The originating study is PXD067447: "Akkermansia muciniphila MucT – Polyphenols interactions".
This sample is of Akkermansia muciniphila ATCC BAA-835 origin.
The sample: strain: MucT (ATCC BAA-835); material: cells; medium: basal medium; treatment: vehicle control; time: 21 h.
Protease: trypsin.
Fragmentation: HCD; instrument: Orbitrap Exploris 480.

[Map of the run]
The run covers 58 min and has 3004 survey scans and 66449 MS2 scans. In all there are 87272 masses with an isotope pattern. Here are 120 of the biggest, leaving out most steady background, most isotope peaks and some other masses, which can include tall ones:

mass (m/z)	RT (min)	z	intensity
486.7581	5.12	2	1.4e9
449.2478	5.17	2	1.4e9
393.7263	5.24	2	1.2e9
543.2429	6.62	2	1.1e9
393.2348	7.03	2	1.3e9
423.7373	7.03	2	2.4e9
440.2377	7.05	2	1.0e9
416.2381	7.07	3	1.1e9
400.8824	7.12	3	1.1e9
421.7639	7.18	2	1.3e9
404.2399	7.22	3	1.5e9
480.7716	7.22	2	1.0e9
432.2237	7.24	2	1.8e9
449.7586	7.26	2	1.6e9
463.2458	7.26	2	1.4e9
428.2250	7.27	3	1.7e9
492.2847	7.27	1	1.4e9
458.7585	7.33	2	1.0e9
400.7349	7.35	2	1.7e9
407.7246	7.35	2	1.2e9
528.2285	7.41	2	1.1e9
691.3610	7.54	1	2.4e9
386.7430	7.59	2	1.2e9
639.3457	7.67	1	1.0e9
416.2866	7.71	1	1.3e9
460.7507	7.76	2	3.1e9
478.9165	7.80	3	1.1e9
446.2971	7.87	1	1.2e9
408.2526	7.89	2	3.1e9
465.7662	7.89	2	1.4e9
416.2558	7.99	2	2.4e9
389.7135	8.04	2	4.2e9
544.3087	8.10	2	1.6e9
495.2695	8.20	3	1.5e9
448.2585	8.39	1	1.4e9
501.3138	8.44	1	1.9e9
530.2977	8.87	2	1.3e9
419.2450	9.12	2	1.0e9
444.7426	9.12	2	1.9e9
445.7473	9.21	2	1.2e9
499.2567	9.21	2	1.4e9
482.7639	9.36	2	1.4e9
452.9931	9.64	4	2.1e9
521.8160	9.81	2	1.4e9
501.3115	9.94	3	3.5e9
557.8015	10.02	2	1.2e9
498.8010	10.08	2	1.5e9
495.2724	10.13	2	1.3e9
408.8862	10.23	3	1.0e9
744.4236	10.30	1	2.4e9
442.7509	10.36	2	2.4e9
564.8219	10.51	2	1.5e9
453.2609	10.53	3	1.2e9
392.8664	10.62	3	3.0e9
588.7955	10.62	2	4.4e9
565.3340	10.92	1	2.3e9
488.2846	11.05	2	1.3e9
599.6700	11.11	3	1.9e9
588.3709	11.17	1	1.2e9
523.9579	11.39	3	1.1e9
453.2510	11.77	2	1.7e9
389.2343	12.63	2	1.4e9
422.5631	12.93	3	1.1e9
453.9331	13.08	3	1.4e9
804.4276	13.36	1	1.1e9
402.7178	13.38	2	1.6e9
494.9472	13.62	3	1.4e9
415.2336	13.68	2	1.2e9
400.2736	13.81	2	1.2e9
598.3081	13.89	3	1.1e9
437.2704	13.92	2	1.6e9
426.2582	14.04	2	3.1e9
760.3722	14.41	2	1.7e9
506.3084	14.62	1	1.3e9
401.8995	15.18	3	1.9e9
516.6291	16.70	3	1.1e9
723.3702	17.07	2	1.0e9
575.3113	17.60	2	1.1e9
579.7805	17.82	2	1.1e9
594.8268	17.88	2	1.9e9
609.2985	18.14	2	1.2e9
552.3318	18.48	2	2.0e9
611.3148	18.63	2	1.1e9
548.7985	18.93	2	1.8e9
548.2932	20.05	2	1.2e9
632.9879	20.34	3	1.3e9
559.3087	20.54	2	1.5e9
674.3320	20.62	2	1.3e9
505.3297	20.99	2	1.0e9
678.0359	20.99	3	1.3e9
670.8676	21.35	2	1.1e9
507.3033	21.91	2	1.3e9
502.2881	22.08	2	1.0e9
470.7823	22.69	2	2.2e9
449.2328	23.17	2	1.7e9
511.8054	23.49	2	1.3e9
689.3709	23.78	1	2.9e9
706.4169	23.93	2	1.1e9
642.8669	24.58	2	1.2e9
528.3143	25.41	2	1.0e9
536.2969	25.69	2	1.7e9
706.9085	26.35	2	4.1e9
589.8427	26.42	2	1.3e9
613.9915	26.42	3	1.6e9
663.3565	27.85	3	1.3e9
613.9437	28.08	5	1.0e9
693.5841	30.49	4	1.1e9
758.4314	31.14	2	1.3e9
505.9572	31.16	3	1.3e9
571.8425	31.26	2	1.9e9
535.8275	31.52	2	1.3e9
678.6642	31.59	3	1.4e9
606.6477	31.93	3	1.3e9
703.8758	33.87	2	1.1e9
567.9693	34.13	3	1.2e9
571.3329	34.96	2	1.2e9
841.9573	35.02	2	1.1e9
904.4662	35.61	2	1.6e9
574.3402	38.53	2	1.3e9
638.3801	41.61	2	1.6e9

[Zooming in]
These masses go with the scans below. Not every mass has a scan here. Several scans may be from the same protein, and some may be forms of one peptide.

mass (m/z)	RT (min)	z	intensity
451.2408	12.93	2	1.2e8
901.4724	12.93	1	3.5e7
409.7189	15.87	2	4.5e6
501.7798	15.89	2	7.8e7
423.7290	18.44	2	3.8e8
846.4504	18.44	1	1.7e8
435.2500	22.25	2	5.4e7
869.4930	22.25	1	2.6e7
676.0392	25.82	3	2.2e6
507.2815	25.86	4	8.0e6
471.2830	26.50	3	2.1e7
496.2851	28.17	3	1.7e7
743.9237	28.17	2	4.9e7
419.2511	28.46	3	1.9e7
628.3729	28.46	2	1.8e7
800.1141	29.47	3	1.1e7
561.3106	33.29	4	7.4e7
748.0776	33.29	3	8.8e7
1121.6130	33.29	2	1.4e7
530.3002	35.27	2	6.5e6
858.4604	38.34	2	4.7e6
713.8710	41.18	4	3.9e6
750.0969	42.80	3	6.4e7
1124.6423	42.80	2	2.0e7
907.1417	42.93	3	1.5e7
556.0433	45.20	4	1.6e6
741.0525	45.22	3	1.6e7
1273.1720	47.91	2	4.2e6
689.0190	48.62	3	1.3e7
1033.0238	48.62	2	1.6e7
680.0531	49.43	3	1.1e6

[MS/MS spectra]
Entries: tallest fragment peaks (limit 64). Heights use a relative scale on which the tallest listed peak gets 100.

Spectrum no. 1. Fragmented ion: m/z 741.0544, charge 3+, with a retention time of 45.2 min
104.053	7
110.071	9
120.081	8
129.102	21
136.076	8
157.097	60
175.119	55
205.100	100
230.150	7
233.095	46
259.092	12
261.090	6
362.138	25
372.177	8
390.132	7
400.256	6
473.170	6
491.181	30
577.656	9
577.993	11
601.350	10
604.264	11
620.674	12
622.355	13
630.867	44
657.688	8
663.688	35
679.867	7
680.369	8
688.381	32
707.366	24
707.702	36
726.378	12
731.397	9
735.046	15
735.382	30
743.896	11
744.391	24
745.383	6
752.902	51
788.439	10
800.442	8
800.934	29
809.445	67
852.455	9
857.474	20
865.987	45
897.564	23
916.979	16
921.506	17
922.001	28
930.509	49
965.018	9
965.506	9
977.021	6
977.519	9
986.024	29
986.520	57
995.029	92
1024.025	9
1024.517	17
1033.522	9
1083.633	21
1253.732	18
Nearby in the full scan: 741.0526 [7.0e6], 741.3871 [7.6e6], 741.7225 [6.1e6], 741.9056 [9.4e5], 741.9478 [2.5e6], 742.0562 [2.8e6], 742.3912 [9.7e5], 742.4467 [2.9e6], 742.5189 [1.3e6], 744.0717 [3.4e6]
Fragment annotation: 175.119 (y1 +R) | 601.350 (y5) | 630.867 (y10++) | 688.381 (y11++ +D) | 752.902 (y12++ +E) | 809.445 (y13++ +L) | 865.987 (y14++ +L) | 930.509 (y15++ +E) | 620.674 (y15+++) | 995.029 (y16++ +E) | 663.688 (y16+++) | 707.366 (y17+++ +M) | 233.095 (b2 +TM) | 362.138 (b3 +E) | 491.181 (b4 +E) | 604.264 (b5 +L) | 1024.025 (b17++) | 622.355 (y10-NH3++) | 679.867 (y11-NH3++) | 743.896 (y12-H2O++) | 744.391 (y12-NH3++) | 800.442 (y13-H2O++) | 800.934 (y13-NH3++) | 857.474 (y14-NH3++) | 921.506 (y15-H2O++) | 922.001 (y15-NH3++) | 986.024 (y16-H2O++) | 986.520 (y16-NH3++) | 473.170 (b4-H2O) | 205.100 (a2) | 735.046 (parent-H2O+++) | 735.382 (parent-NH3+++) | 259.092 (int EE) | 261.090 (int ME) | 372.177 (int EEL) | 390.132 (int MEE) | 104.053 (Imm-M) | 136.076 (Imm-Y) | 680.369 (y11-NH3++ 13C) | 707.702 (y17+++ 13C)
Candidates:
#1 TMEELLEDYNRLIAQARR: almost certain
Protein: Dihydrolipoamide acetyltransferase component of pyruvate dehydrogenase complex (Amuc_0885, B2UQI3)

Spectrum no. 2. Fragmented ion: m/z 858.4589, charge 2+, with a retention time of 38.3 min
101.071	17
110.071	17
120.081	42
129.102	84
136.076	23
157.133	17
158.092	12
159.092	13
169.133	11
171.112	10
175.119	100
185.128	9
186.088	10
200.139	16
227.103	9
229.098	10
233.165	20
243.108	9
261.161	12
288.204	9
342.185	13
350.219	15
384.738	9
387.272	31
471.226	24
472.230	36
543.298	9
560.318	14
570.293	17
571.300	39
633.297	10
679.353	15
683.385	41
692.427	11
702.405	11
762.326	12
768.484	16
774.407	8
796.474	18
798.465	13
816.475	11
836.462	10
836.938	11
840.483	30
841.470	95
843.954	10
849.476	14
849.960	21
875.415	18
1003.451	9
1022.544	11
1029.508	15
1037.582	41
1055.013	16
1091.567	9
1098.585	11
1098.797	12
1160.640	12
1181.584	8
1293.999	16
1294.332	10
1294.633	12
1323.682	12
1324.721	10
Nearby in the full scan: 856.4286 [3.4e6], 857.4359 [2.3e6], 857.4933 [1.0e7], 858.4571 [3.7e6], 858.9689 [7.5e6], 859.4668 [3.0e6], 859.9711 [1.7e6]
Fragment annotation: 175.119 (y1 +R) | 1037.582 (y9) | 702.405 (y12++ +PLR) | 679.353 (b6) | 1160.640 (b11) | 1323.682 (b12 +Y) | 158.092 (y1-NH3) | 849.476 (parent-H2O++) | 849.960 (parent-NH3++) | 101.071 (Imm-Q) | 120.081 (Imm-F) | 136.076 (Imm-Y)
Candidates:
#1 (pyro)-QNSPLRPGITLYFAR: highly likely
Protein: Dihydrolipoamide acetyltransferase component of pyruvate dehydrogenase complex (Amuc_0885, B2UQI3)

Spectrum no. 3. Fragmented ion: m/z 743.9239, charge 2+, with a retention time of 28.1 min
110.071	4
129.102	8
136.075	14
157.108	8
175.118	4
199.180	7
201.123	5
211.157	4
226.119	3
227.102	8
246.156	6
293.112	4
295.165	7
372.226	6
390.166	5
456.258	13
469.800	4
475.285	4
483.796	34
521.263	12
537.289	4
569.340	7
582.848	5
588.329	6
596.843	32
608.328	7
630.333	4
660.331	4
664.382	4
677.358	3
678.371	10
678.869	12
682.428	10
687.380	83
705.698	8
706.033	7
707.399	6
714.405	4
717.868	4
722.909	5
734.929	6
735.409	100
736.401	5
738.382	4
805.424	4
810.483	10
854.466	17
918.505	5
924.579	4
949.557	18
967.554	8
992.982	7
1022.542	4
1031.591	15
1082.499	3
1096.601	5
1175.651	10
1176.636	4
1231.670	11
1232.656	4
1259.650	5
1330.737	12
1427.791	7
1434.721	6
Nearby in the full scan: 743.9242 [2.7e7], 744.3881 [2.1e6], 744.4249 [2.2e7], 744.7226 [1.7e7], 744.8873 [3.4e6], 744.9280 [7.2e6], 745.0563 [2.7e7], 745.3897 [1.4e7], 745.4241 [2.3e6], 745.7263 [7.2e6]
Fragment annotation: 295.165 (y2 +YL) | 521.263 (y4 +PE) | 677.358 (y5 +R) | 805.424 (y6 +Q) | 918.505 (y7 +L) | 1031.591 (y8 +L) | 1231.670 (y10 +AE) | 1330.737 (y11 +V) | 456.258 (b4) | 569.340 (b5 +L) | 682.428 (b6 +L) | 810.483 (b7 +Q) | 483.796 (b8++ +R) | 596.843 (b10++ +PE) | 678.371 (b11++ +Y) | 660.331 (y5-NH3) | 949.557 (b8-NH3) | 475.285 (b8-NH3++) | 1175.651 (b10-NH3) | 588.329 (b10-NH3++) | 735.409 (parent-NH3++) | 227.102 (int PE) | 293.112 (int EY) | 390.166 (int PEY) | 136.075 (Imm-Y) | 678.869 (b11++ 13C)
Candidates:
#1 RVAELLQRPEYL: almost certain
Protein: Dihydrolipoamide acetyltransferase component of pyruvate dehydrogenase complex (Amuc_0885, B2UQI3)

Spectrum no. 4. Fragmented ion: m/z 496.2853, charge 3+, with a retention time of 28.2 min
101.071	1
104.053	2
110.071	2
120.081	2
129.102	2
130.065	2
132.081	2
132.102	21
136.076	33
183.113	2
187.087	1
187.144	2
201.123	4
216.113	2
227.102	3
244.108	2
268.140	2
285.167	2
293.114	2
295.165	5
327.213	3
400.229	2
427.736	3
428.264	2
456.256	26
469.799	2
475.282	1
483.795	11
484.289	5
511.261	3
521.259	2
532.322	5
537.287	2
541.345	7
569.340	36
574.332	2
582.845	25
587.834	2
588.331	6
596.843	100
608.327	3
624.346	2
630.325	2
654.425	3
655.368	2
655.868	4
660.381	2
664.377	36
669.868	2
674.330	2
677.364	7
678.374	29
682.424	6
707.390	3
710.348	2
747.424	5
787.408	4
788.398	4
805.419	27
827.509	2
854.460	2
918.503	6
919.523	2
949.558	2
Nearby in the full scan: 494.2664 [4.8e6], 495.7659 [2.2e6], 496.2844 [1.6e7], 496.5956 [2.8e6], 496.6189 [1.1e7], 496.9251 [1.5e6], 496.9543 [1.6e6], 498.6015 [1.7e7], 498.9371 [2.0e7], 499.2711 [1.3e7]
Same neutral mass as scan 3, in a different charge state and at about the same time. Shared peaks include scan 3's b8++, b10++, b11++, y2, y4, y5, y6 and y7.
Fragment annotation: 132.102 (y1 +L) | 295.165 (y2 +Y) | 521.259 (y4 +PE) | 677.364 (y5 +R) | 805.419 (y6 +Q) | 918.503 (y7 +L) | 327.213 (b3 +RVA) | 456.256 (b4 +E) | 569.340 (b5 +L) | 682.424 (b6 +L) | 483.795 (b8++ +QR) | 532.322 (b9++ +P) | 596.843 (b10++ +E) | 678.374 (b11++ +Y) | 787.408 (y6-H2O) | 788.398 (y6-NH3) | 120.081 (b2-NH3++) | 949.558 (b8-NH3) | 475.282 (b8-NH3++) | 587.834 (b10-H2O++) | 588.331 (b10-NH3++) | 669.868 (b11-NH3++) | 428.264 (a4) | 541.345 (a5) | 654.425 (a6) | 227.102 (int PE) | 285.167 (int QR) | 293.114 (int EY) | 511.261 (int QRPE) | 101.071 (Imm-Q) | 136.076 (Imm-Y)
Candidates:
#1 RVAELLQRPEYL: almost certain
Protein: Dihydrolipoamide acetyltransferase component of pyruvate dehydrogenase complex (Amuc_0885, B2UQI3)

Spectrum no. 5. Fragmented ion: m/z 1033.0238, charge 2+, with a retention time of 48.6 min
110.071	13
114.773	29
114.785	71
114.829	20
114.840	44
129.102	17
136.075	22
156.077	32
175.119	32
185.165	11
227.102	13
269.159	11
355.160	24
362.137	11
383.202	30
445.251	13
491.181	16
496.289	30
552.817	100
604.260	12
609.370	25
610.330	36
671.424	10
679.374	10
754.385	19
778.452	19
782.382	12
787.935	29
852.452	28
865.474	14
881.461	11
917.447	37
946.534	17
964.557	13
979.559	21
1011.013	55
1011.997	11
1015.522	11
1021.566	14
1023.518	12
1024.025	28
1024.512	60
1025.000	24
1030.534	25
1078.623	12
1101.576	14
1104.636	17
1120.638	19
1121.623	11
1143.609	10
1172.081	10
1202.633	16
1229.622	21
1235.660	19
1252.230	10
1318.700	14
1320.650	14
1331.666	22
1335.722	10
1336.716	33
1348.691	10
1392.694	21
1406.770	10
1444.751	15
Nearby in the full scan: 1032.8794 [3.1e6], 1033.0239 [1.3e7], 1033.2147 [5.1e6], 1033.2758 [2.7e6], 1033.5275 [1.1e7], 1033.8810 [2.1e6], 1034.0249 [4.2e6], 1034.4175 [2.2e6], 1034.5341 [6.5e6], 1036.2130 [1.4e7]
Relative to scan 1, this peptide measures about 156.11 Da lighter. Recurring here: scan 1's b3, b4, b5 and y1. Moved by the same mass, divided by the ion's charge: scan 1's y5 to 445.251 (y4 here), y10++ to 552.817 (y9++ here), y11++ to 610.330 (y10++ here), y14++ to 787.935 (y13++ here), y15++ to 852.452 (y14++ here).
Fragment annotation: 175.119 (y1 +R) | 445.251 (y4 +AQA) | 671.424 (y6 +LI) | 1104.636 (y9 +YNR) | 552.817 (y9++) | 610.330 (y10++ +D) | 1348.691 (y11 +E) | 787.935 (y13++ +LL) | 852.452 (y14++ +E) | 362.137 (b3 +TME) | 491.181 (b4 +E) | 604.260 (b5 +L) | 1202.633 (y10-NH3) | 1331.666 (y11-NH3) | 1444.751 (y12-NH3) | 1024.025 (parent-H2O++) | 1024.512 (parent-NH3++) | 136.075 (Imm-Y)
Candidates:
#1 TMEELLEDYNRLIAQAR: almost certain
Protein: Dihydrolipoamide acetyltransferase component of pyruvate dehydrogenase complex (Amuc_0885, B2UQI3)
Likely co-fragmented peptide: VILTDHVSVGVDTPEQAEQVEQILLNIH, charge 3, m/z 1032.88; its peaks: 156.077 (y1) | 269.159 (y2) | 383.202 (y3) | 496.289 (y4) | 609.370 (y5) | 679.374 (b6) | 865.474 (b8) | 979.559 (y8) | 1021.566 (b10) | 1078.623 (y9) | 1120.638 (b11) | 1235.660 (b12) | 1335.722 (y11) | 1336.716 (b13) | 1406.770 (y12)

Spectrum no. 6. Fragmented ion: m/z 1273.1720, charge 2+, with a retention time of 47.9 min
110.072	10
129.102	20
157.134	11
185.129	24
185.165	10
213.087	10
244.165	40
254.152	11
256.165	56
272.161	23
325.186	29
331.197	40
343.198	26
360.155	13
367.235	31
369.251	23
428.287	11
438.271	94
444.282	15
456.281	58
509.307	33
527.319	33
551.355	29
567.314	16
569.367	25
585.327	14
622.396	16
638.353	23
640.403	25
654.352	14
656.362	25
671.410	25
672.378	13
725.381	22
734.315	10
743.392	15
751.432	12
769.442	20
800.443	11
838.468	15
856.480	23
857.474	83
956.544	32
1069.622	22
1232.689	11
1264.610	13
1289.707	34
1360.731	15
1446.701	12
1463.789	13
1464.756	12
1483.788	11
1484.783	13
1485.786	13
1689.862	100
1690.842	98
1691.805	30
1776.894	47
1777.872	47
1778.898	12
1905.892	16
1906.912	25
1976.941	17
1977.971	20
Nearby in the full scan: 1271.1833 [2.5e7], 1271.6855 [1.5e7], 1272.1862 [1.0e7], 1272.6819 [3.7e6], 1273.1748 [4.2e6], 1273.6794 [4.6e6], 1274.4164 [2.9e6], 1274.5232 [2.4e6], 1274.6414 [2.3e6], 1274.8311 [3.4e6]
Fragment annotation: 244.165 (y2 +PK) | 331.197 (y3 +S) | 444.282 (y4 +L) | 671.410 (y6 +NI) | 800.443 (y7 +E) | 857.474 (y8 +G) | 956.544 (y9 +V) | 1069.622 (y10 +L) | 1232.689 (y11 +Y) | 1289.707 (y12 +G) | 1360.731 (y13 +A) | 1689.862 (y16 +PEC) | 1776.894 (y17 +S) | 1905.892 (y18 +E) | 1976.941 (y19 +A) | 185.129 (b2 +AL) | 256.165 (b3 +A) | 369.251 (b4 +L) | 456.281 (b5 +S) | 569.367 (b6 +L) | 640.403 (b7 +A) | 769.442 (b8 +E) | 856.480 (b9 +S) | 129.102 (y1-H2O) | 438.271 (b5-H2O) | 551.355 (b6-H2O) | 622.396 (b7-H2O) | 751.432 (b8-H2O) | 838.468 (b9-H2O) | 157.134 (a2) | 428.287 (a5) | 254.152 (int ALS-H2O) | 272.161 (int ALS) | 1906.912 (y18 13C)
Candidates:
#1 ALALSLAESPECAGYLVGENILSPK: almost certain
Protein: Dihydrolipoamide acetyltransferase component of pyruvate dehydrogenase complex (Amuc_0885, B2UQI3)

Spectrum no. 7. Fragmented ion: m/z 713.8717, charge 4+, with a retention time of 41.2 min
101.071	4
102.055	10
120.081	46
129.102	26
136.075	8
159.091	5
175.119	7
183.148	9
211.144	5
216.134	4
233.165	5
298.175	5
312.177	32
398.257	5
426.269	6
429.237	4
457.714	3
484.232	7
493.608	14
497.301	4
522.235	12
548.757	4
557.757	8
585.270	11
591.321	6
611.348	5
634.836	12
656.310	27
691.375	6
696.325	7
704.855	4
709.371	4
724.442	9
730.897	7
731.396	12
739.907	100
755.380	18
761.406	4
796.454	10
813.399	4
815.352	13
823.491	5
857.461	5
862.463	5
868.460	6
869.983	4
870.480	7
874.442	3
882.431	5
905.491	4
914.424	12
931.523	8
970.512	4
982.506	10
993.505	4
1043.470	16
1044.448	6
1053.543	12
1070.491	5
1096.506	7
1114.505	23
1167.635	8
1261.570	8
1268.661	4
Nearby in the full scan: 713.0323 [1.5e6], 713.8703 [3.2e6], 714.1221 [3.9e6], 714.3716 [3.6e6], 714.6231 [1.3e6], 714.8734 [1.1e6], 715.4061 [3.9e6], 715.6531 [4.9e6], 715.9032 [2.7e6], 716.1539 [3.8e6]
Fragment annotation: 175.119 (y1 +R) | 312.177 (y2 +H) | 484.232 (y4 +GD) | 585.270 (y5 +T) | 656.310 (y6 +A) | 755.380 (y7 +V) | 868.460 (y8 +I) | 982.506 (y9 +N) | 1053.543 (y10 +A) | 591.321 (y11++ +K) | 1268.661 (y12 +S) | 634.836 (y12++) | 691.375 (y13++ +I) | 739.907 (y14++ +P) | 493.608 (y14+++) | 796.454 (y15++ +I) | 869.983 (y16++ +F) | 905.491 (y17++ +A) | 761.406 (y21+++) | 298.175 (b3 +TPV) | 815.352 (b7) | 914.424 (b8 +V) | 1043.470 (b9 +E) | 1114.505 (b10 +A) | 1261.570 (b11 +F) | 730.897 (y14-H2O++) | 731.396 (y14-NH3++) | 1096.506 (b10-H2O) | 709.371 (parent-H2O++++) | 183.148 (int IP-CO) | 211.144 (int IP) | 216.134 (int SK) | 426.269 (int PISK) | 611.348 (int PISKAN) | 102.055 (Imm-E) | 120.081 (Imm-F) | 159.091 (Imm-W) | 870.480 (y16++ 13C)
Candidates:
#1 TPVWSDEVEAFIPISKANIVATGDHR: almost certain
Protein: Dihydrolipoamide acetyltransferase component of pyruvate dehydrogenase complex (Amuc_0885, B2UQI3)

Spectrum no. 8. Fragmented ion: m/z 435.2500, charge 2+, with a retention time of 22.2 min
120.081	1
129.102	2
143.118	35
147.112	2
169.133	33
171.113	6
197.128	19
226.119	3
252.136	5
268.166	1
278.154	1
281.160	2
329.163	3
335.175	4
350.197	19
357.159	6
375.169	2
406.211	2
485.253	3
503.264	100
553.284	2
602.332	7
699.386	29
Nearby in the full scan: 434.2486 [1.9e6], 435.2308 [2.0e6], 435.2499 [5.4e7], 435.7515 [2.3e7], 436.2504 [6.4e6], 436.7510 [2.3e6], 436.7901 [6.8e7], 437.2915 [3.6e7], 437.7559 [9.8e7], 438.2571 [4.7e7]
Fragment annotation: 147.112 (y1 +K) | 278.154 (y2 +M) | 335.175 (y3 +G) | 406.211 (y4 +A) | 503.264 (y5 +P) | 252.136 (y5++) | 602.332 (y6 +V) | 699.386 (y7 +P) | 350.197 (y7++) | 171.113 (b2 +GL) | 268.166 (b3 +P) | 129.102 (y1-H2O) | 143.118 (a2) | 169.133 (int PV-CO) | 197.128 (int PV) | 226.119 (int PAG) | 357.159 (int PAGM) | 553.284 (int PVPAGM)
Candidates:
#1 GLPVPAGMK: almost certain
Protein: Dihydrolipoamide acetyltransferase component of pyruvate dehydrogenase complex (Amuc_0885, B2UQI3)

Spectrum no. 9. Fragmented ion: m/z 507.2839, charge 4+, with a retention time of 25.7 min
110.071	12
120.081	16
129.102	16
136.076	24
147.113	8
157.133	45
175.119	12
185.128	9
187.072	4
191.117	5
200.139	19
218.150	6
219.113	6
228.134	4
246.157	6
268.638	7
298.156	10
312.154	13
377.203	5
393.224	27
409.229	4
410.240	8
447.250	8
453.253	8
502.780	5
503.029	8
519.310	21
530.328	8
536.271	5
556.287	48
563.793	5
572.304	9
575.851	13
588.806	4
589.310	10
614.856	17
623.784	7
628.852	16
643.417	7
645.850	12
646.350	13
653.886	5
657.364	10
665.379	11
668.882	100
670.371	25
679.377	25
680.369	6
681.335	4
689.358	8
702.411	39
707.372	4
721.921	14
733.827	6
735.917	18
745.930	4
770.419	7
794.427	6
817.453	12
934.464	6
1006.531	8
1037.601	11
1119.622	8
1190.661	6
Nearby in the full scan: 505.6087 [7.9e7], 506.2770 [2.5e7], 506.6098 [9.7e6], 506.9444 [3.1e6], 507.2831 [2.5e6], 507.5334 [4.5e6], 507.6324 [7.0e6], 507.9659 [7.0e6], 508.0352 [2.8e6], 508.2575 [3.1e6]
Fragment annotation: 175.119 (y1 +R) | 246.157 (y2 +A) | 393.224 (y3 +F) | 556.287 (y4 +Y) | 770.419 (y6 +TL) | 653.886 (y11++) | 702.411 (y12++ +P) | 745.930 (y13++ +S) | 536.271 (b4) | 268.638 (b4++) | 312.154 (b5++ +S) | 572.304 (b10++) | 628.852 (b11++ +I) | 679.377 (b12++ +T) | 453.253 (b12+++) | 735.917 (b13++ +L) | 817.453 (b14++ +Y) | 377.203 (y6-NH3++) | 563.793 (b10-NH3++) | 670.371 (b12-H2O++) | 502.780 (parent-H2O++++) | 503.029 (parent-NH3++++) | 191.117 (int FA-CO) | 219.113 (int FA) | 110.071 (Imm-H) | 120.081 (Imm-F) | 136.076 (Imm-Y)
Candidates:
#1 HRQNSPLRPGITLYFAR: almost certain
Protein: Dihydrolipoamide acetyltransferase component of pyruvate dehydrogenase complex (Amuc_0885, B2UQI3)

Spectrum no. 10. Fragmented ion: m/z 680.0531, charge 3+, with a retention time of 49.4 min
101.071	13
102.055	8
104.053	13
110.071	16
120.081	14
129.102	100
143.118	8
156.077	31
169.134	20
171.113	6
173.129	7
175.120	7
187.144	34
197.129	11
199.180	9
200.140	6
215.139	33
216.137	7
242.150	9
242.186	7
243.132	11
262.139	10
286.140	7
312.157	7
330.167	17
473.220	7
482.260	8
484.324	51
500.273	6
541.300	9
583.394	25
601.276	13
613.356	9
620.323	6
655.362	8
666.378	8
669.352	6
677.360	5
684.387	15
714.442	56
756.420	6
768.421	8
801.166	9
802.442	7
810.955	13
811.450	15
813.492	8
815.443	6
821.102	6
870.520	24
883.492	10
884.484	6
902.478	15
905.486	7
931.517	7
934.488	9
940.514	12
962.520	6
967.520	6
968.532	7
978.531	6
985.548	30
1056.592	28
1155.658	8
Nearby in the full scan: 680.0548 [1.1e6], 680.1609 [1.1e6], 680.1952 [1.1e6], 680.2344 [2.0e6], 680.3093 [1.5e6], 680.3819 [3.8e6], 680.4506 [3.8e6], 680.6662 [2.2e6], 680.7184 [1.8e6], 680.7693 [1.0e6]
Fragment annotation: 175.120 (y1 +R) | 484.324 (y4 +PVL) | 583.394 (y5 +V) | 714.442 (y6 +M) | 870.520 (y8 +GV) | 985.548 (y9 +D) | 1056.592 (y10 +A) | 1155.658 (y11 +V) | 215.139 (b2 +TI) | 330.167 (b3 +D) | 500.273 (b5 +IG) | 613.356 (b6 +I) | 684.387 (b7 +A) | 883.492 (b9 +AQ) | 968.532 (y9-NH3) | 197.129 (b2-H2O) | 312.157 (b3-H2O) | 482.260 (b5-H2O) | 666.378 (b7-H2O) | 187.144 (a2) | 143.118 (int IG-CO) | 171.113 (int IG) | 242.150 (int GIA) | 286.140 (int DIG) | 101.071 (Imm-Q) | 104.053 (Imm-M)
Candidates:
#1 TIDIGIAAQVADGVMVPVLR: almost certain
Protein: Dihydrolipoamide acetyltransferase component of pyruvate dehydrogenase complex (Amuc_0885, B2UQI3)

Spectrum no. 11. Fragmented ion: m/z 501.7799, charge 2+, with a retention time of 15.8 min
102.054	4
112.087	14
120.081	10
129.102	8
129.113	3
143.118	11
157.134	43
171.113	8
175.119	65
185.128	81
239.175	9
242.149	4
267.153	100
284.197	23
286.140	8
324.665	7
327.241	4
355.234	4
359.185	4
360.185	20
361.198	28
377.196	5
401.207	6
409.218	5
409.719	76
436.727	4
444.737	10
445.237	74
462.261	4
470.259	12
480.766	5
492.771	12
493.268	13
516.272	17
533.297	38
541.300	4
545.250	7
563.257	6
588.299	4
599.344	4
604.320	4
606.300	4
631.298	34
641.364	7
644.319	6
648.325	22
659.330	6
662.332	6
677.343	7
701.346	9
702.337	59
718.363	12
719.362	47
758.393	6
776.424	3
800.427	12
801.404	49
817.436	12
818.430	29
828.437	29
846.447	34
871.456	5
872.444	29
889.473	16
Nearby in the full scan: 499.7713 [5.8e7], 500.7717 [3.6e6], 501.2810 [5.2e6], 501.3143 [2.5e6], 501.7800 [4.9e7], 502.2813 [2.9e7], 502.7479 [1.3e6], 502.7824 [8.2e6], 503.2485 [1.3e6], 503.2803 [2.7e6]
Fragment annotation: 175.119 (y1 +R) | 462.261 (y3 +MR) | 533.297 (y4 +A) | 267.153 (y4++) | 648.325 (y5 +D) | 324.665 (y5++) | 719.362 (y6 +A) | 360.185 (y6++) | 818.430 (y7 +V) | 409.719 (y7++) | 889.473 (y8 +A) | 445.237 (y8++) | 185.128 (b2 +LA) | 284.197 (b3 +V) | 355.234 (b4 +A) | 470.259 (b5 +D) | 541.300 (b6 +A) | 828.437 (b8 +MR) | 516.272 (y4-NH3) | 631.298 (y5-NH3) | 701.346 (y6-H2O) | 702.337 (y6-NH3) | 800.427 (y7-H2O) | 801.404 (y7-NH3) | 401.207 (y7-NH3++) | 871.456 (y8-H2O) | 872.444 (y8-NH3) | 436.727 (y8-NH3++) | 157.134 (a2) | 327.241 (a4) | 492.771 (parent-H2O++) | 493.268 (parent-NH3++) | 143.118 (int AV-CO) | 171.113 (int AV) | 242.149 (int AVA) | 286.140 (int VAD) | 359.185 (int AMR) | 112.087 (Imm-R-NH3) | 129.113 (Imm-R)
Candidates:
#1 LAVADAMRR: almost certain
Protein: Dihydrolipoamide acetyltransferase component of pyruvate dehydrogenase complex (Amuc_0885, B2UQI3)
Likely co-fragmented peptide: LAVNKDWR, charge 2, m/z 501.28; its peaks: 361.198 (y2) | 604.320 (y4) | 641.364 (b6) | 718.363 (y5) | 817.436 (y6)

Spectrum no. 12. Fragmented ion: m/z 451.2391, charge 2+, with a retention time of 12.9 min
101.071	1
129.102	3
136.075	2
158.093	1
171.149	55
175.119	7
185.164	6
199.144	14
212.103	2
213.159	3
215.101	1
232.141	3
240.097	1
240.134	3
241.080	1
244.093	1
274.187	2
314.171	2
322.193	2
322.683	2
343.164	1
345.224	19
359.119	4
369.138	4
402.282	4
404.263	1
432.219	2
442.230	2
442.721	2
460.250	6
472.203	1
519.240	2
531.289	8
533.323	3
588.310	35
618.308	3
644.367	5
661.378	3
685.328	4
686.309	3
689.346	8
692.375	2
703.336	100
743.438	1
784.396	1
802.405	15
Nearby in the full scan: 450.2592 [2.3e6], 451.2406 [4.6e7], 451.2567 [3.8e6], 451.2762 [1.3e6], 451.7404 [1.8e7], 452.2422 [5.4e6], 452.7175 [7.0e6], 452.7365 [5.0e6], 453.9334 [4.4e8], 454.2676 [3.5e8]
Fragment annotation: 175.119 (y1 +R) | 232.141 (y2 +G) | 345.224 (y3 +I) | 460.250 (y4 +D) | 531.289 (y5 +A) | 588.310 (y6 +G) | 703.336 (y7 +D) | 802.405 (y8 +V) | 199.144 (b2 +VV) | 314.171 (b3 +D) | 442.230 (b5 +GA) | 158.093 (y1-NH3) | 685.328 (y7-H2O) | 686.309 (y7-NH3) | 343.164 (y7-H2O++) | 784.396 (y8-H2O) | 171.149 (a2) | 215.101 (int VD) | 244.093 (int DGA) | 359.119 (int DGAD)
Candidates:
#1 VVDGADIGR: almost certain
Protein: Dihydrolipoamide acetyltransferase component of pyruvate dehydrogenase complex (Amuc_0885, B2UQI3)

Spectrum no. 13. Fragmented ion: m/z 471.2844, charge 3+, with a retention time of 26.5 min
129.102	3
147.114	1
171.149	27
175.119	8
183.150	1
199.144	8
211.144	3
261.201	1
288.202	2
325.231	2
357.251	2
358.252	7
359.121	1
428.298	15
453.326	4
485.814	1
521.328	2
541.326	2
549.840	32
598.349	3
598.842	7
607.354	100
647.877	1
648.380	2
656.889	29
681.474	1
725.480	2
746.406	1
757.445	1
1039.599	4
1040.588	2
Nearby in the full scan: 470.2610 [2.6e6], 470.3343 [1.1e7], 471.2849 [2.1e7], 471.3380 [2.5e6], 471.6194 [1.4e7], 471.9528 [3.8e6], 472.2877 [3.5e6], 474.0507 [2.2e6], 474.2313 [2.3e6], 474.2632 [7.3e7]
Fragment annotation: 175.119 (y1 +R) | 428.298 (y7++) | 485.814 (y8++ +D) | 521.328 (y9++ +A) | 549.840 (y10++ +G) | 607.354 (y11++ +D) | 656.889 (y12++ +V) | 199.144 (b2 +VV) | 725.480 (y6-NH3) | 541.326 (y10-NH3++) | 598.349 (y11-H2O++) | 598.842 (y11-NH3++) | 647.877 (y12-H2O++) | 648.380 (y12-NH3++) | 171.149 (a2) | 359.121 (int DGAD)
Candidates:
#1 VVDGADIGRLLKR: almost certain
Protein: Dihydrolipoamide acetyltransferase component of pyruvate dehydrogenase complex (Amuc_0885, B2UQI3)

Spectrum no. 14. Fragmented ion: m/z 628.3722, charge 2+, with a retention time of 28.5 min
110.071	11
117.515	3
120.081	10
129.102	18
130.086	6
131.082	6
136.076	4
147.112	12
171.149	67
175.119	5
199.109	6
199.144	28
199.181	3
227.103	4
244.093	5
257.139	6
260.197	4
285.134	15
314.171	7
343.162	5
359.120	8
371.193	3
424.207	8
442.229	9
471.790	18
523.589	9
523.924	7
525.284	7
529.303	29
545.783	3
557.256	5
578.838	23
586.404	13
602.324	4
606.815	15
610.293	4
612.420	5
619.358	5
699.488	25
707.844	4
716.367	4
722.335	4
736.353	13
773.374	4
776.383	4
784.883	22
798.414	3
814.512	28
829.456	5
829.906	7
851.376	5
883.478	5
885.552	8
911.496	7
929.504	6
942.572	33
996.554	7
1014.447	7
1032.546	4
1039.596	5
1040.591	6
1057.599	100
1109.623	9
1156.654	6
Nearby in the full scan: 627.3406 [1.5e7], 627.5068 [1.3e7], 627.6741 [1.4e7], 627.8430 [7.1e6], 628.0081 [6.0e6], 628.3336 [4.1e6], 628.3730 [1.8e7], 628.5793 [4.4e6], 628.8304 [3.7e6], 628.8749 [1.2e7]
Against scan 13, the neutral mass is about 156.10 Da lighter. Shared peaks include scan 13's b2. Shifted by that mass, divided by the ion's charge: that scan's y10++ to 471.790 (y9++ here), y11++ to 529.303 (y10++ here), y12++ to 578.838 (y11++ here).
Fragment annotation: 147.112 (y1 +K) | 260.197 (y2 +L) | 586.404 (y5 +GRL) | 699.488 (y6 +I) | 814.512 (y7 +D) | 885.552 (y8 +A) | 942.572 (y9 +G) | 471.790 (y9++) | 1057.599 (y10 +D) | 529.303 (y10++) | 578.838 (y11++ +V) | 199.144 (b2 +VV) | 314.171 (b3 +D) | 371.193 (b4 +G) | 442.229 (b5 +A) | 557.256 (b6 +D) | 996.554 (b10) | 1109.623 (b11 +L) | 129.102 (y1-H2O) | 130.086 (y1-NH3) | 1039.596 (y10-H2O) | 171.149 (a2) | 244.093 (int DGA) | 343.162 (int VDGA) | 359.120 (int DGAD) | 1040.591 (y10-H2O 13C)
Candidates:
#1 VVDGADIGRLLK: almost certain
Protein: Dihydrolipoamide acetyltransferase component of pyruvate dehydrogenase complex (Amuc_0885, B2UQI3)

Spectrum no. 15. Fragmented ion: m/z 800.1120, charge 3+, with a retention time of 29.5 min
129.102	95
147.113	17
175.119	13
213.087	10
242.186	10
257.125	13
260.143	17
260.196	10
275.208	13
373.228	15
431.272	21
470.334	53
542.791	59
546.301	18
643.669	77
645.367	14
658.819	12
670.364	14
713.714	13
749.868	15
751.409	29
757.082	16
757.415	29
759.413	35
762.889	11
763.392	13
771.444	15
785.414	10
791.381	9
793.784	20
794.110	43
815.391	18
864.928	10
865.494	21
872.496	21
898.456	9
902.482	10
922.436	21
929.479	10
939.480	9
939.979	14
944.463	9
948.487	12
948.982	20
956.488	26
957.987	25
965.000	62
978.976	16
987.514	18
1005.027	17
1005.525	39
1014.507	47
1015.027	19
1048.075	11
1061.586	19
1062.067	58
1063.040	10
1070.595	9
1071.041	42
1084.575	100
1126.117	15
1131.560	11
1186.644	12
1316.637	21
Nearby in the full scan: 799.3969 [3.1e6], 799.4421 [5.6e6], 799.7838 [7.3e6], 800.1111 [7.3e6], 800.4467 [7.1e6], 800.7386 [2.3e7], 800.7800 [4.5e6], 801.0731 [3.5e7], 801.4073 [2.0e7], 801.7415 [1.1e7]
Fragment annotation: 147.113 (y1 +K) | 260.196 (y2 +I) | 470.334 (y4 +PL) | 751.409 (y14++) | 670.364 (b12++) | 965.000 (b17++) | 129.102 (y1-H2O) | 242.186 (y2-H2O) | 759.413 (b14-H2O++) | 956.488 (b17-NH3++) | 1005.027 (b18-NH3++) | 794.110 (parent-H2O+++) | 1005.525 (b18-NH3++ 13C)
Candidates:
#1 RSWTRPLASAGRPVFMDPLIK: highly likely
Protein: Dihydrolipoamide acetyltransferase component of pyruvate dehydrogenase complex (Amuc_0885, B2UQI3)
Likely co-fragmented peptide: MKIALDVMGGDNAPDINVDGAKR, charge 3, m/z 800.74; its peaks: 175.119 (y1) | 260.143 (b2) | 373.228 (b3) | 431.272 (y4) | 546.301 (y5) | 645.367 (y6) | 771.444 (b7) | 872.496 (y8) | 902.482 (b8) | 987.514 (y9) | 1084.575 (y10) | 1316.637 (b13)

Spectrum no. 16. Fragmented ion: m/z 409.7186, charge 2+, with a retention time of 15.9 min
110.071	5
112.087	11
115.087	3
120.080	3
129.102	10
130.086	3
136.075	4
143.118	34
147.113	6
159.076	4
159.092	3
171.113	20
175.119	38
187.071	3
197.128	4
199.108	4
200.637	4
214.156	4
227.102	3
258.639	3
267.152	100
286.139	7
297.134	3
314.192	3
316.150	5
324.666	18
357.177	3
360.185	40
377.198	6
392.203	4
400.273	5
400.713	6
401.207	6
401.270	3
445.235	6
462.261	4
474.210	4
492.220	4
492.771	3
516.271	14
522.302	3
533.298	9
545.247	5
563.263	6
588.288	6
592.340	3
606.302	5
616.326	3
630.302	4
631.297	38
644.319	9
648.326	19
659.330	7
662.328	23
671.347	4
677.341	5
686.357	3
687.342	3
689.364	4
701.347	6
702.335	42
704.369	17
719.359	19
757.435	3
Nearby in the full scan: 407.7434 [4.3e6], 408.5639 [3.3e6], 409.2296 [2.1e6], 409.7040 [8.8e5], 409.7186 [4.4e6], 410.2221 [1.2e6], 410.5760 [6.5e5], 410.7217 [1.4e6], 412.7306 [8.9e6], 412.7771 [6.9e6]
Compared with scan 11, the neutral mass is about 184.12 Da lighter. The two peak together, so the shorter may have broken off the longer in the ion source. The peaks in common include scan 11's y1, y3, y4, y4++, y5, y5++, y6 and y6++. Moved by the same mass: that scan's b4 to 171.113 (b2 here), b5 to 286.139 (b3 here), b6 to 357.177 (b4 here), b8 to 644.319 (b6 here).
Fragment annotation: 175.119 (y1 +R) | 462.261 (y3 +MR) | 533.298 (y4 +A) | 267.152 (y4++) | 648.326 (y5 +D) | 324.666 (y5++) | 719.359 (y6 +A) | 360.185 (y6++) | 171.113 (b2 +VA) | 286.139 (b3 +D) | 357.177 (b4 +A) | 644.319 (b6 +MR) | 314.192 (y2-NH3) | 445.235 (y3-NH3) | 516.271 (y4-NH3) | 258.639 (y4-NH3++) | 631.297 (y5-NH3) | 316.150 (y5-NH3++) | 701.347 (y6-H2O) | 702.335 (y6-NH3) | 143.118 (a2) | 616.326 (a6) | 400.713 (parent-H2O++) | 401.207 (parent-NH3++) | 159.076 (int AD-CO) | 187.071 (int AD) | 474.210 (int DAMR) | 112.087 (Imm-R-NH3)
Candidates:
#1 VADAMRR: almost certain
Protein: Dihydrolipoamide acetyltransferase component of pyruvate dehydrogenase complex (Amuc_0885, B2UQI3)

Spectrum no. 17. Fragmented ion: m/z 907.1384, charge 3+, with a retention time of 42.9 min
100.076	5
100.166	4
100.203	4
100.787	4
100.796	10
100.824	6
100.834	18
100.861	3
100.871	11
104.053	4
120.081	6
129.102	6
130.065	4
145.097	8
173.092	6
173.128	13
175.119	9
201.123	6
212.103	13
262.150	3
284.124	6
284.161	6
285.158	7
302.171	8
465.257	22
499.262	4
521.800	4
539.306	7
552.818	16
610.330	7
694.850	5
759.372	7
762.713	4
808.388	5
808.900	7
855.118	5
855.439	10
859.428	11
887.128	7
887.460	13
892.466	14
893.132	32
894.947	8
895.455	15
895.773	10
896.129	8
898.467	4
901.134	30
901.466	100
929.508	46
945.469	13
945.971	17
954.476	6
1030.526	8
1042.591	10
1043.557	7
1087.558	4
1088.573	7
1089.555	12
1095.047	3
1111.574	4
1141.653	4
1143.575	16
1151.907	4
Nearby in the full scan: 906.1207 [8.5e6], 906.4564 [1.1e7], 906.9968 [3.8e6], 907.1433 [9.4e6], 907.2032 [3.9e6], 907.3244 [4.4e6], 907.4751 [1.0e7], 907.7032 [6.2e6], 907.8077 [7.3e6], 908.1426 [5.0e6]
Against scan 5, the neutral mass is about 654.36 Da heavier. The peaks in common include that scan's y1, y9++ and y10++.
Fragment annotation: 175.119 (y1 +R) | 552.818 (y9++) | 610.330 (y10++ +D) | 499.262 (b4) | 808.388 (b13++) | 120.081 (b2-NH3++) | 901.134 (parent-H2O+++) | 901.466 (parent-NH3+++) | 104.053 (Imm-M)
Candidates:
#1 RVNERTMEELLEDYNRLIAQAR: about even
Protein: Dihydrolipoamide acetyltransferase component of pyruvate dehydrogenase complex (Amuc_0885, B2UQI3), if the peptide is right

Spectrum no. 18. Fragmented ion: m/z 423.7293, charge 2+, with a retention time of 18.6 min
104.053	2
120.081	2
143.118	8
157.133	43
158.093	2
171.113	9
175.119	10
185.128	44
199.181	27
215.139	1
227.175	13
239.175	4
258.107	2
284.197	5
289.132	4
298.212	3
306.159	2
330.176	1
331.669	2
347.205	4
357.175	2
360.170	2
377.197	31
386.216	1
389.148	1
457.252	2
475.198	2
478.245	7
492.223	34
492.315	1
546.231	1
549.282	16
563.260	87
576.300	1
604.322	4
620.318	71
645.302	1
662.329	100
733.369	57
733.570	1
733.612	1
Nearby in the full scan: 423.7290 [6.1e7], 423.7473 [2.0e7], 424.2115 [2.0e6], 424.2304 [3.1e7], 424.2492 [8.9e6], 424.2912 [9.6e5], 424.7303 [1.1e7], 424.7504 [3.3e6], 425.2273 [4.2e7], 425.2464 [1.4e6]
Relative to scan 11, this peptide measures about 156.10 Da lighter. Shared peaks include that scan's b2, b3 and y1. Moved by the same mass: that scan's y3 to 306.159 (y2 here), y4 to 377.197 (y3 here), y5 to 492.223 (y4 here), y6 to 563.260 (y5 here), y7 to 662.329 (y6 here).
Fragment annotation: 175.119 (y1 +R) | 306.159 (y2 +M) | 377.197 (y3 +A) | 492.223 (y4 +D) | 563.260 (y5 +A) | 662.329 (y6 +V) | 331.669 (y6++) | 733.369 (y7 +A) | 185.128 (b2 +LA) | 284.197 (b3 +V) | 158.093 (y1-NH3) | 289.132 (y2-NH3) | 360.170 (y3-NH3) | 475.198 (y4-NH3) | 546.231 (y5-NH3) | 645.302 (y6-NH3) | 157.133 (a2) | 143.118 (int AV-CO) | 171.113 (int AV) | 258.107 (int ADA) | 357.175 (int AVAD) | 389.148 (int ADAM) | 104.053 (Imm-M)
Candidates:
#1 LAVADAMR: almost certain
Protein: Dihydrolipoamide acetyltransferase component of pyruvate dehydrogenase complex (Amuc_0885, B2UQI3)
Likely co-fragmented peptide: LLAAMTAR, charge 2, m/z 423.75; its peaks: 227.175 (b2) | 298.212 (b3) | 347.205 (y3) | 478.245 (y4) | 549.282 (y5) | 620.318 (y6)

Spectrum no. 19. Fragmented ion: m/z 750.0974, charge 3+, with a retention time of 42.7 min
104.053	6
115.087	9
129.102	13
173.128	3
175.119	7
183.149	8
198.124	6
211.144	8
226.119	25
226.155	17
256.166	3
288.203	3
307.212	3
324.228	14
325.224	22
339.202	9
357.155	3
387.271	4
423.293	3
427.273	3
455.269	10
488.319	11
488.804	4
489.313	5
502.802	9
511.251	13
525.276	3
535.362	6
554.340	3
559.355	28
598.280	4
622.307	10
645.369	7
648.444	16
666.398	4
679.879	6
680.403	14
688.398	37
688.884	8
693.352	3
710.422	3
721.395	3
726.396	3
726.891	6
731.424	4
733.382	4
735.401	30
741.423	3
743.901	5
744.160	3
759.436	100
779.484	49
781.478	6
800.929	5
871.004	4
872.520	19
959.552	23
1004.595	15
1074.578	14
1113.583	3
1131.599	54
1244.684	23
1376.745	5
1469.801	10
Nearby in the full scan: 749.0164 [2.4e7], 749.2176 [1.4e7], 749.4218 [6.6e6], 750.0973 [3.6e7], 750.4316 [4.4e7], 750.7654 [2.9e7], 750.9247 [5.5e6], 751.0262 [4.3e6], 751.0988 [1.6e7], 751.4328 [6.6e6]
Fragment annotation: 175.119 (y1 +R) | 288.203 (y2 +L) | 387.271 (y3 +V) | 488.319 (y4 +T) | 559.355 (y5 +A) | 688.398 (y6 +E) | 759.436 (y7 +A) | 872.520 (y8 +I) | 959.552 (y9 +S) | 1074.578 (y10 +D) | 1131.599 (y11 +G) | 1244.684 (y12 +L) | 1469.801 (y14 +PQ) | 735.401 (y14++) | 800.929 (y15++ +M) | 226.155 (b2 +PK) | 325.224 (b3 +V) | 535.362 (b5 +PI) | 648.444 (b6 +L) | 779.484 (b7 +M) | 1004.595 (b9 +PQ) | 502.802 (b9++) | 645.369 (b12++ +LGD) | 688.884 (b13++ +S) | 741.423 (y7-H2O) | 1113.583 (y11-H2O) | 726.396 (y14-H2O++) | 726.891 (y14-NH3++) | 307.212 (b3-H2O) | 679.879 (b13-H2O++) | 183.149 (int PI-CO) | 198.124 (int PQ-CO) | 211.144 (int PI) | 226.119 (int PQ) | 324.228 (int PIL) | 339.202 (int PQL) | 423.293 (int VPIL) | 455.269 (int PILM) | 511.251 (int PQLGD) | 598.280 (int PQLGDS) | 104.053 (Imm-M)
Candidates:
#1 PKVPILMPQLGDSIAEATVLR: almost certain
Protein: Dihydrolipoamide acetyltransferase component of pyruvate dehydrogenase complex (Amuc_0885, B2UQI3)

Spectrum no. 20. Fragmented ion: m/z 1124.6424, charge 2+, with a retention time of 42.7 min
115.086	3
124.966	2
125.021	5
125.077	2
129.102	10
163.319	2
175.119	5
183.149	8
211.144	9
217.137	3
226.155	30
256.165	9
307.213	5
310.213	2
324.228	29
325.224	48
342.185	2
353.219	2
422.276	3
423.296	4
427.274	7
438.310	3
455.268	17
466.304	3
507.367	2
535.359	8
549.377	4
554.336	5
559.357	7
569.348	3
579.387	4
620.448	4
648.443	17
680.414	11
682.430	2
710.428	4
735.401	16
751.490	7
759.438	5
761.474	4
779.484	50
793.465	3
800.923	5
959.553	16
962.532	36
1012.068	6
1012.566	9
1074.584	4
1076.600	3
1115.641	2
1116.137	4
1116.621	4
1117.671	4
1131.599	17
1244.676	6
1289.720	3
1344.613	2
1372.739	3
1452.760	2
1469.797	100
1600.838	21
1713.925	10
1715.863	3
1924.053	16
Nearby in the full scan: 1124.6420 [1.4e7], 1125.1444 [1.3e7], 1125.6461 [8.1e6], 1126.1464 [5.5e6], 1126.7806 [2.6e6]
Same neutral mass as scan 19, in a different charge state and at about the same time. Recurring here: that scan's y7, y9, y10, y11, y12, y14, y14++ and y15++.
Fragment annotation: 175.119 (y1 +R) | 559.357 (y5) | 759.438 (y7 +AE) | 959.553 (y9 +SI) | 1074.584 (y10 +D) | 1131.599 (y11 +G) | 1244.676 (y12 +L) | 1372.739 (y13 +Q) | 1469.797 (y14 +P) | 735.401 (y14++) | 1600.838 (y15 +M) | 800.923 (y15++) | 1713.925 (y16 +L) | 1924.053 (y18 +PI) | 962.532 (y18++) | 1012.068 (y19++ +V) | 226.155 (b2 +PK) | 325.224 (b3 +V) | 422.276 (b4 +P) | 535.359 (b5 +I) | 648.443 (b6 +L) | 779.484 (b7 +M) | 1117.671 (b10 +PQL) | 1289.720 (b12 +GD) | 1452.760 (y14-NH3) | 307.213 (b3-H2O) | 761.474 (b7-H2O) | 507.367 (a5) | 620.448 (a6) | 751.490 (a7) | 1115.641 (parent-H2O++) | 183.149 (int PI-CO) | 211.144 (int PI) | 310.213 (int VPI) | 324.228 (int PIL) | 342.185 (int LMP) | 423.296 (int VPIL) | 438.310 (int KVPI) | 455.268 (int PILM) | 1012.566 (y19++ 13C) | 1116.137 (parent-H2O++ 13C)
Candidates:
#1 PKVPILMPQLGDSIAEATVLR: almost certain
Protein: Dihydrolipoamide acetyltransferase component of pyruvate dehydrogenase complex (Amuc_0885, B2UQI3)

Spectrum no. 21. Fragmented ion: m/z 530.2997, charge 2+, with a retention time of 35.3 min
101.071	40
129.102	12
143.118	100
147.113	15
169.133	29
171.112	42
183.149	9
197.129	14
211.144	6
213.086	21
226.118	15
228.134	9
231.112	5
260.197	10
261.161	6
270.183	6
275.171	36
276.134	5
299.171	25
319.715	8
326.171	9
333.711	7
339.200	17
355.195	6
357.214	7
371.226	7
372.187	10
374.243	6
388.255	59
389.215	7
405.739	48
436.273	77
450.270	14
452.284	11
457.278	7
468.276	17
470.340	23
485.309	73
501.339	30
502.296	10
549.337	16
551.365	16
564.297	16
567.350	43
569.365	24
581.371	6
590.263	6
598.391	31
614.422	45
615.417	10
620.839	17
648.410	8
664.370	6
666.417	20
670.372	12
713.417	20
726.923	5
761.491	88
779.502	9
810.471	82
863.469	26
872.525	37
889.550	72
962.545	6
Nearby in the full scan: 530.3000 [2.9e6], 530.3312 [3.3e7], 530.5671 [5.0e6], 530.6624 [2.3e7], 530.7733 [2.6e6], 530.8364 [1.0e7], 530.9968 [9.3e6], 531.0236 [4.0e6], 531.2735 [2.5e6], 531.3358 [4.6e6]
Fragment annotation: 147.113 (y1 +K) | 260.197 (y2 +I) | 863.469 (y7) | 962.545 (y8 +V) | 197.129 (b2 +PV) | 590.263 (b5 +FMD) | 129.102 (y1-H2O) | 567.350 (y5-H2O) | 169.133 (a2)
Candidates:
#1 PVFMDPLIK: more likely than not
Protein: Dihydrolipoamide acetyltransferase component of pyruvate dehydrogenase complex (Amuc_0885, B2UQI3), if the peptide is right

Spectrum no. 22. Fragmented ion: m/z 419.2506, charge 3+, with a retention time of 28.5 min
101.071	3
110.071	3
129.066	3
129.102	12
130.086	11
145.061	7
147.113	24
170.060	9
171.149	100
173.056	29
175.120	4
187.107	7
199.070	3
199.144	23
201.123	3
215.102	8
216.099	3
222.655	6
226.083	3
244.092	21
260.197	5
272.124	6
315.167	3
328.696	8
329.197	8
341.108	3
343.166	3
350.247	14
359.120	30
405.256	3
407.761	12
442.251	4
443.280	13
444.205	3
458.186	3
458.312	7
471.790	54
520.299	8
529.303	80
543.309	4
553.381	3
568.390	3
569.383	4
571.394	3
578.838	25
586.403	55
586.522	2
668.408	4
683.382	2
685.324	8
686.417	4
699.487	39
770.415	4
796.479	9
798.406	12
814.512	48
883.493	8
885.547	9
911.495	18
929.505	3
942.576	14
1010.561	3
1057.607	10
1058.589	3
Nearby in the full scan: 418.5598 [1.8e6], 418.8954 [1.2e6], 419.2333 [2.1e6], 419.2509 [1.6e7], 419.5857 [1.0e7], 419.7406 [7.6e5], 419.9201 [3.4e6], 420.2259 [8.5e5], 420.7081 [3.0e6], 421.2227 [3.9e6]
Same neutral mass as scan 14, at another charge and at about the same time. The peaks in common include scan 14's y6, y7, y8, y9, y9++, y10, y10++ and y11++.
Fragment annotation: 147.113 (y1 +K) | 260.197 (y2 +L) | 586.403 (y5 +GRL) | 699.487 (y6 +I) | 350.247 (y6++) | 814.512 (y7 +D) | 407.761 (y7++) | 885.547 (y8 +A) | 443.280 (y8++) | 942.576 (y9 +G) | 471.790 (y9++) | 1057.607 (y10 +D) | 529.303 (y10++) | 578.838 (y11++ +V) | 199.144 (b2 +VV) | 129.102 (y1-H2O) | 130.086 (y1-NH3) | 520.299 (y10-H2O++) | 171.149 (a2) | 101.071 (int GA-CO) | 129.066 (int GA) | 145.061 (int DG-CO) | 173.056 (int DG) | 187.107 (int VD-CO) | 215.102 (int VD) | 244.092 (int DGA) | 272.124 (int VDG) | 359.120 (int DGAD)
Candidates:
#1 VVDGADIGRLLK: almost certain
Protein: Dihydrolipoamide acetyltransferase component of pyruvate dehydrogenase complex (Amuc_0885, B2UQI3)

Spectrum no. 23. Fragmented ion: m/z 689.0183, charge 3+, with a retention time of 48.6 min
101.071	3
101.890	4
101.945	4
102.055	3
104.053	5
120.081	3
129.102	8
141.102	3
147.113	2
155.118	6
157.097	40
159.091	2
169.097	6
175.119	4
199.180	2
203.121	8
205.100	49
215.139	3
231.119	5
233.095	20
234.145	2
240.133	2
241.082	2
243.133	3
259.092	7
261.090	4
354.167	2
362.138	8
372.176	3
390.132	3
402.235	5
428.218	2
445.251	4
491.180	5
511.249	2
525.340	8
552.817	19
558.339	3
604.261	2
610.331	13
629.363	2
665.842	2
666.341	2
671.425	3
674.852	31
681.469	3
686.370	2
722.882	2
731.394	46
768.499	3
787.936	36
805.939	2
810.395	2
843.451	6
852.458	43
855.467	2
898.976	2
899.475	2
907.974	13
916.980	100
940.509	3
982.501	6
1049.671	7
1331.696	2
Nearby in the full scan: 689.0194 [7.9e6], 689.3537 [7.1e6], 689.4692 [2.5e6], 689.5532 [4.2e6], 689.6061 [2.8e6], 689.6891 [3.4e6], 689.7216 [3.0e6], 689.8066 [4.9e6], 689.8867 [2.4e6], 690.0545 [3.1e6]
Same neutral mass as scan 5, in a different charge state and at about the same time. Recurring here: scan 5's b5, y1, y4, y6, y9++, y10++, y13++ and y14++.
Fragment annotation: 175.119 (y1 +R) | 445.251 (y4 +AQA) | 558.339 (y5 +I) | 671.425 (y6 +L) | 552.817 (y9++ +YNR) | 610.331 (y10++ +D) | 674.852 (y11++ +E) | 731.394 (y12++ +L) | 787.936 (y13++ +L) | 852.458 (y14++ +E) | 916.980 (y15++ +E) | 982.501 (y16++ +M) | 233.095 (b2 +TM) | 362.138 (b3 +E) | 491.180 (b4 +E) | 604.261 (b5 +L) | 665.842 (y11-H2O++) | 666.341 (y11-NH3++) | 722.882 (y12-NH3++) | 843.451 (y14-H2O++) | 907.974 (y15-H2O++) | 205.100 (a2) | 215.139 (int EL-CO) | 241.082 (int EE-H2O) | 243.133 (int EL) | 259.092 (int EE) | 261.090 (int ME) | 354.167 (int EEL-H2O) | 372.176 (int EEL) | 390.132 (int MEE) | 101.071 (Imm-Q) | 102.055 (Imm-E) | 104.053 (Imm-M)
Candidates:
#1 TMEELLEDYNRLIAQAR: almost certain
Protein: Dihydrolipoamide acetyltransferase component of pyruvate dehydrogenase complex (Amuc_0885, B2UQI3)

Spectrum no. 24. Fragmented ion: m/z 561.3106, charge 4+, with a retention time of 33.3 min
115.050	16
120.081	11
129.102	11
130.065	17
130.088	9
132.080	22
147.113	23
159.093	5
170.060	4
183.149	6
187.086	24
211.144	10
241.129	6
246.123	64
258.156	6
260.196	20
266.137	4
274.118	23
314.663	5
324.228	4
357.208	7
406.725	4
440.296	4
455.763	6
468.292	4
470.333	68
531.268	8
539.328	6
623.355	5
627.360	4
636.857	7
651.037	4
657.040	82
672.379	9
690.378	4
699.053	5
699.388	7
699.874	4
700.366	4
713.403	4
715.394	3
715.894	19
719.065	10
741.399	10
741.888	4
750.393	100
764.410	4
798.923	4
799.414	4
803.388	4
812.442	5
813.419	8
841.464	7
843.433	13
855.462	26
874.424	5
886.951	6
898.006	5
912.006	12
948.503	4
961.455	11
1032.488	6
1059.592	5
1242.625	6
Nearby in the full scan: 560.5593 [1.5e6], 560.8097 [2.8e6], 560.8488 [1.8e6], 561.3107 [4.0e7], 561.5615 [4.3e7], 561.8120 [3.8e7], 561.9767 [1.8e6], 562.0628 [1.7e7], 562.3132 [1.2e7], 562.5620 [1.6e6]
Relative to scan 15, the neutral mass is about 156.10 Da lighter. Shared peaks include scan 15's y1, y2 and y4. Shifted by that mass, divided by the ion's charge: that scan's b17++ to 886.951 (b16++ here).
Fragment annotation: 147.113 (y1 +K) | 260.196 (y2 +I) | 470.333 (y4 +PL) | 1059.592 (y9) | 636.857 (y11++ +GR) | 672.379 (y12++ +A) | 715.894 (y13++ +S) | 623.355 (y17+++) | 657.040 (y18+++ +T) | 719.065 (y19+++ +W) | 274.118 (b2 +SW) | 531.268 (b4 +TR) | 266.137 (b4++) | 314.663 (b5++ +P) | 741.399 (b6 +L) | 812.442 (b7 +A) | 406.725 (b7++) | 690.378 (b13++) | 886.951 (b16++ +FMD) | 129.102 (y1-H2O) | 130.088 (y1-NH3) | 246.123 (a2) | 183.149 (int PL-CO) | 211.144 (int PL) | 258.156 (int TR) | 324.228 (int PLI) | 468.292 (int TRPL) | 120.081 (Imm-F) | 159.093 (Imm-W)
Candidates:
#1 SWTRPLASAGRPVFMDPLIK: almost certain
Protein: Dihydrolipoamide acetyltransferase component of pyruvate dehydrogenase complex (Amuc_0885, B2UQI3)

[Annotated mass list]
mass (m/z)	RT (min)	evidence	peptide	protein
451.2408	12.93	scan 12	VVDGADIGR	Dihydrolipoamide acetyltransferase component of pyruvate dehydrogenase complex (B2UQI3)
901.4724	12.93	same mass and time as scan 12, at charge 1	VVDGADIGR	Dihydrolipoamide acetyltransferase component of pyruvate dehydrogenase complex (B2UQI3)
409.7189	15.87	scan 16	VADAMRR	Dihydrolipoamide acetyltransferase component of pyruvate dehydrogenase complex (B2UQI3)
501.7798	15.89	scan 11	LAVADAMRR	Dihydrolipoamide acetyltransferase component of pyruvate dehydrogenase complex (B2UQI3)
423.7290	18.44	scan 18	LAVADAMR	Dihydrolipoamide acetyltransferase component of pyruvate dehydrogenase complex (B2UQI3)
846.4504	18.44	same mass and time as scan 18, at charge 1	LAVADAMR	Dihydrolipoamide acetyltransferase component of pyruvate dehydrogenase complex (B2UQI3)
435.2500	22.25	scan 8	GLPVPAGMK	Dihydrolipoamide acetyltransferase component of pyruvate dehydrogenase complex (B2UQI3)
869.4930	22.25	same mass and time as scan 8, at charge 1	GLPVPAGMK	Dihydrolipoamide acetyltransferase component of pyruvate dehydrogenase complex (B2UQI3)
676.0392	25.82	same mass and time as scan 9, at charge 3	HRQNSPLRPGITLYFAR	Dihydrolipoamide acetyltransferase component of pyruvate dehydrogenase complex (B2UQI3)
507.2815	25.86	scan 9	HRQNSPLRPGITLYFAR	Dihydrolipoamide acetyltransferase component of pyruvate dehydrogenase complex (B2UQI3)
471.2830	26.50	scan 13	VVDGADIGRLLKR	Dihydrolipoamide acetyltransferase component of pyruvate dehydrogenase complex (B2UQI3)
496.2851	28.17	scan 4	RVAELLQRPEYL	Dihydrolipoamide acetyltransferase component of pyruvate dehydrogenase complex (B2UQI3)
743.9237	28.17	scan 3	RVAELLQRPEYL	Dihydrolipoamide acetyltransferase component of pyruvate dehydrogenase complex (B2UQI3)
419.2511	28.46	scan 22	VVDGADIGRLLK	Dihydrolipoamide acetyltransferase component of pyruvate dehydrogenase complex (B2UQI3)
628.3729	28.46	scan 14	VVDGADIGRLLK	Dihydrolipoamide acetyltransferase component of pyruvate dehydrogenase complex (B2UQI3)
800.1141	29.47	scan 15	RSWTRPLASAGRPVFMDPLIK	Dihydrolipoamide acetyltransferase component of pyruvate dehydrogenase complex (B2UQI3)
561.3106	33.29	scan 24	SWTRPLASAGRPVFMDPLIK	Dihydrolipoamide acetyltransferase component of pyruvate dehydrogenase complex (B2UQI3)
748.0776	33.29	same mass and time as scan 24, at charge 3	SWTRPLASAGRPVFMDPLIK	Dihydrolipoamide acetyltransferase component of pyruvate dehydrogenase complex (B2UQI3)
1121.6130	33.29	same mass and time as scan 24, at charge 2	SWTRPLASAGRPVFMDPLIK	Dihydrolipoamide acetyltransferase component of pyruvate dehydrogenase complex (B2UQI3)
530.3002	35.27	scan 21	PVFMDPLIK (uncertain)	Dihydrolipoamide acetyltransferase component of pyruvate dehydrogenase complex (B2UQI3), if the peptide is right
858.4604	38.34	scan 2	(pyro)-QNSPLRPGITLYFAR	Dihydrolipoamide acetyltransferase component of pyruvate dehydrogenase complex (B2UQI3)
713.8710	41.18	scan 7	TPVWSDEVEAFIPISKANIVATGDHR	Dihydrolipoamide acetyltransferase component of pyruvate dehydrogenase complex (B2UQI3)
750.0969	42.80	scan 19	PKVPILMPQLGDSIAEATVLR	Dihydrolipoamide acetyltransferase component of pyruvate dehydrogenase complex (B2UQI3)
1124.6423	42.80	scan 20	PKVPILMPQLGDSIAEATVLR	Dihydrolipoamide acetyltransferase component of pyruvate dehydrogenase complex (B2UQI3)
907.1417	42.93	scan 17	RVNERTMEELLEDYNRLIAQAR (uncertain)	Dihydrolipoamide acetyltransferase component of pyruvate dehydrogenase complex (B2UQI3), if the peptide is right
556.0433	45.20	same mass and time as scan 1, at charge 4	TMEELLEDYNRLIAQARR	Dihydrolipoamide acetyltransferase component of pyruvate dehydrogenase complex (B2UQI3)
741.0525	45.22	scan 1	TMEELLEDYNRLIAQARR	Dihydrolipoamide acetyltransferase component of pyruvate dehydrogenase complex (B2UQI3)
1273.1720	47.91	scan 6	ALALSLAESPECAGYLVGENILSPK	Dihydrolipoamide acetyltransferase component of pyruvate dehydrogenase complex (B2UQI3)
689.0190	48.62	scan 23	TMEELLEDYNRLIAQAR	Dihydrolipoamide acetyltransferase component of pyruvate dehydrogenase complex (B2UQI3)
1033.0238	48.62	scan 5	TMEELLEDYNRLIAQAR	Dihydrolipoamide acetyltransferase component of pyruvate dehydrogenase complex (B2UQI3)
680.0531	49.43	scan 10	TIDIGIAAQVADGVMVPVLR	Dihydrolipoamide acetyltransferase component of pyruvate dehydrogenase complex (B2UQI3)

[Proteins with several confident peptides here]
- Scans 1, 2, 3, 4, 5, 6, 7, 8, 9, 10, 11, 12, 13, 14, 15, 16, 18, 19, 20, 22, 23 and 24: 18 peptides of Dihydrolipoamide acetyltransferase component of pyruvate dehydrogenase complex (Amuc_0885, B2UQI3). These scans cover residues 2-22, 148-156, 216-306, 312-329 and 375-424 of its 424 residues. Scans 17 and 21 may belong here too.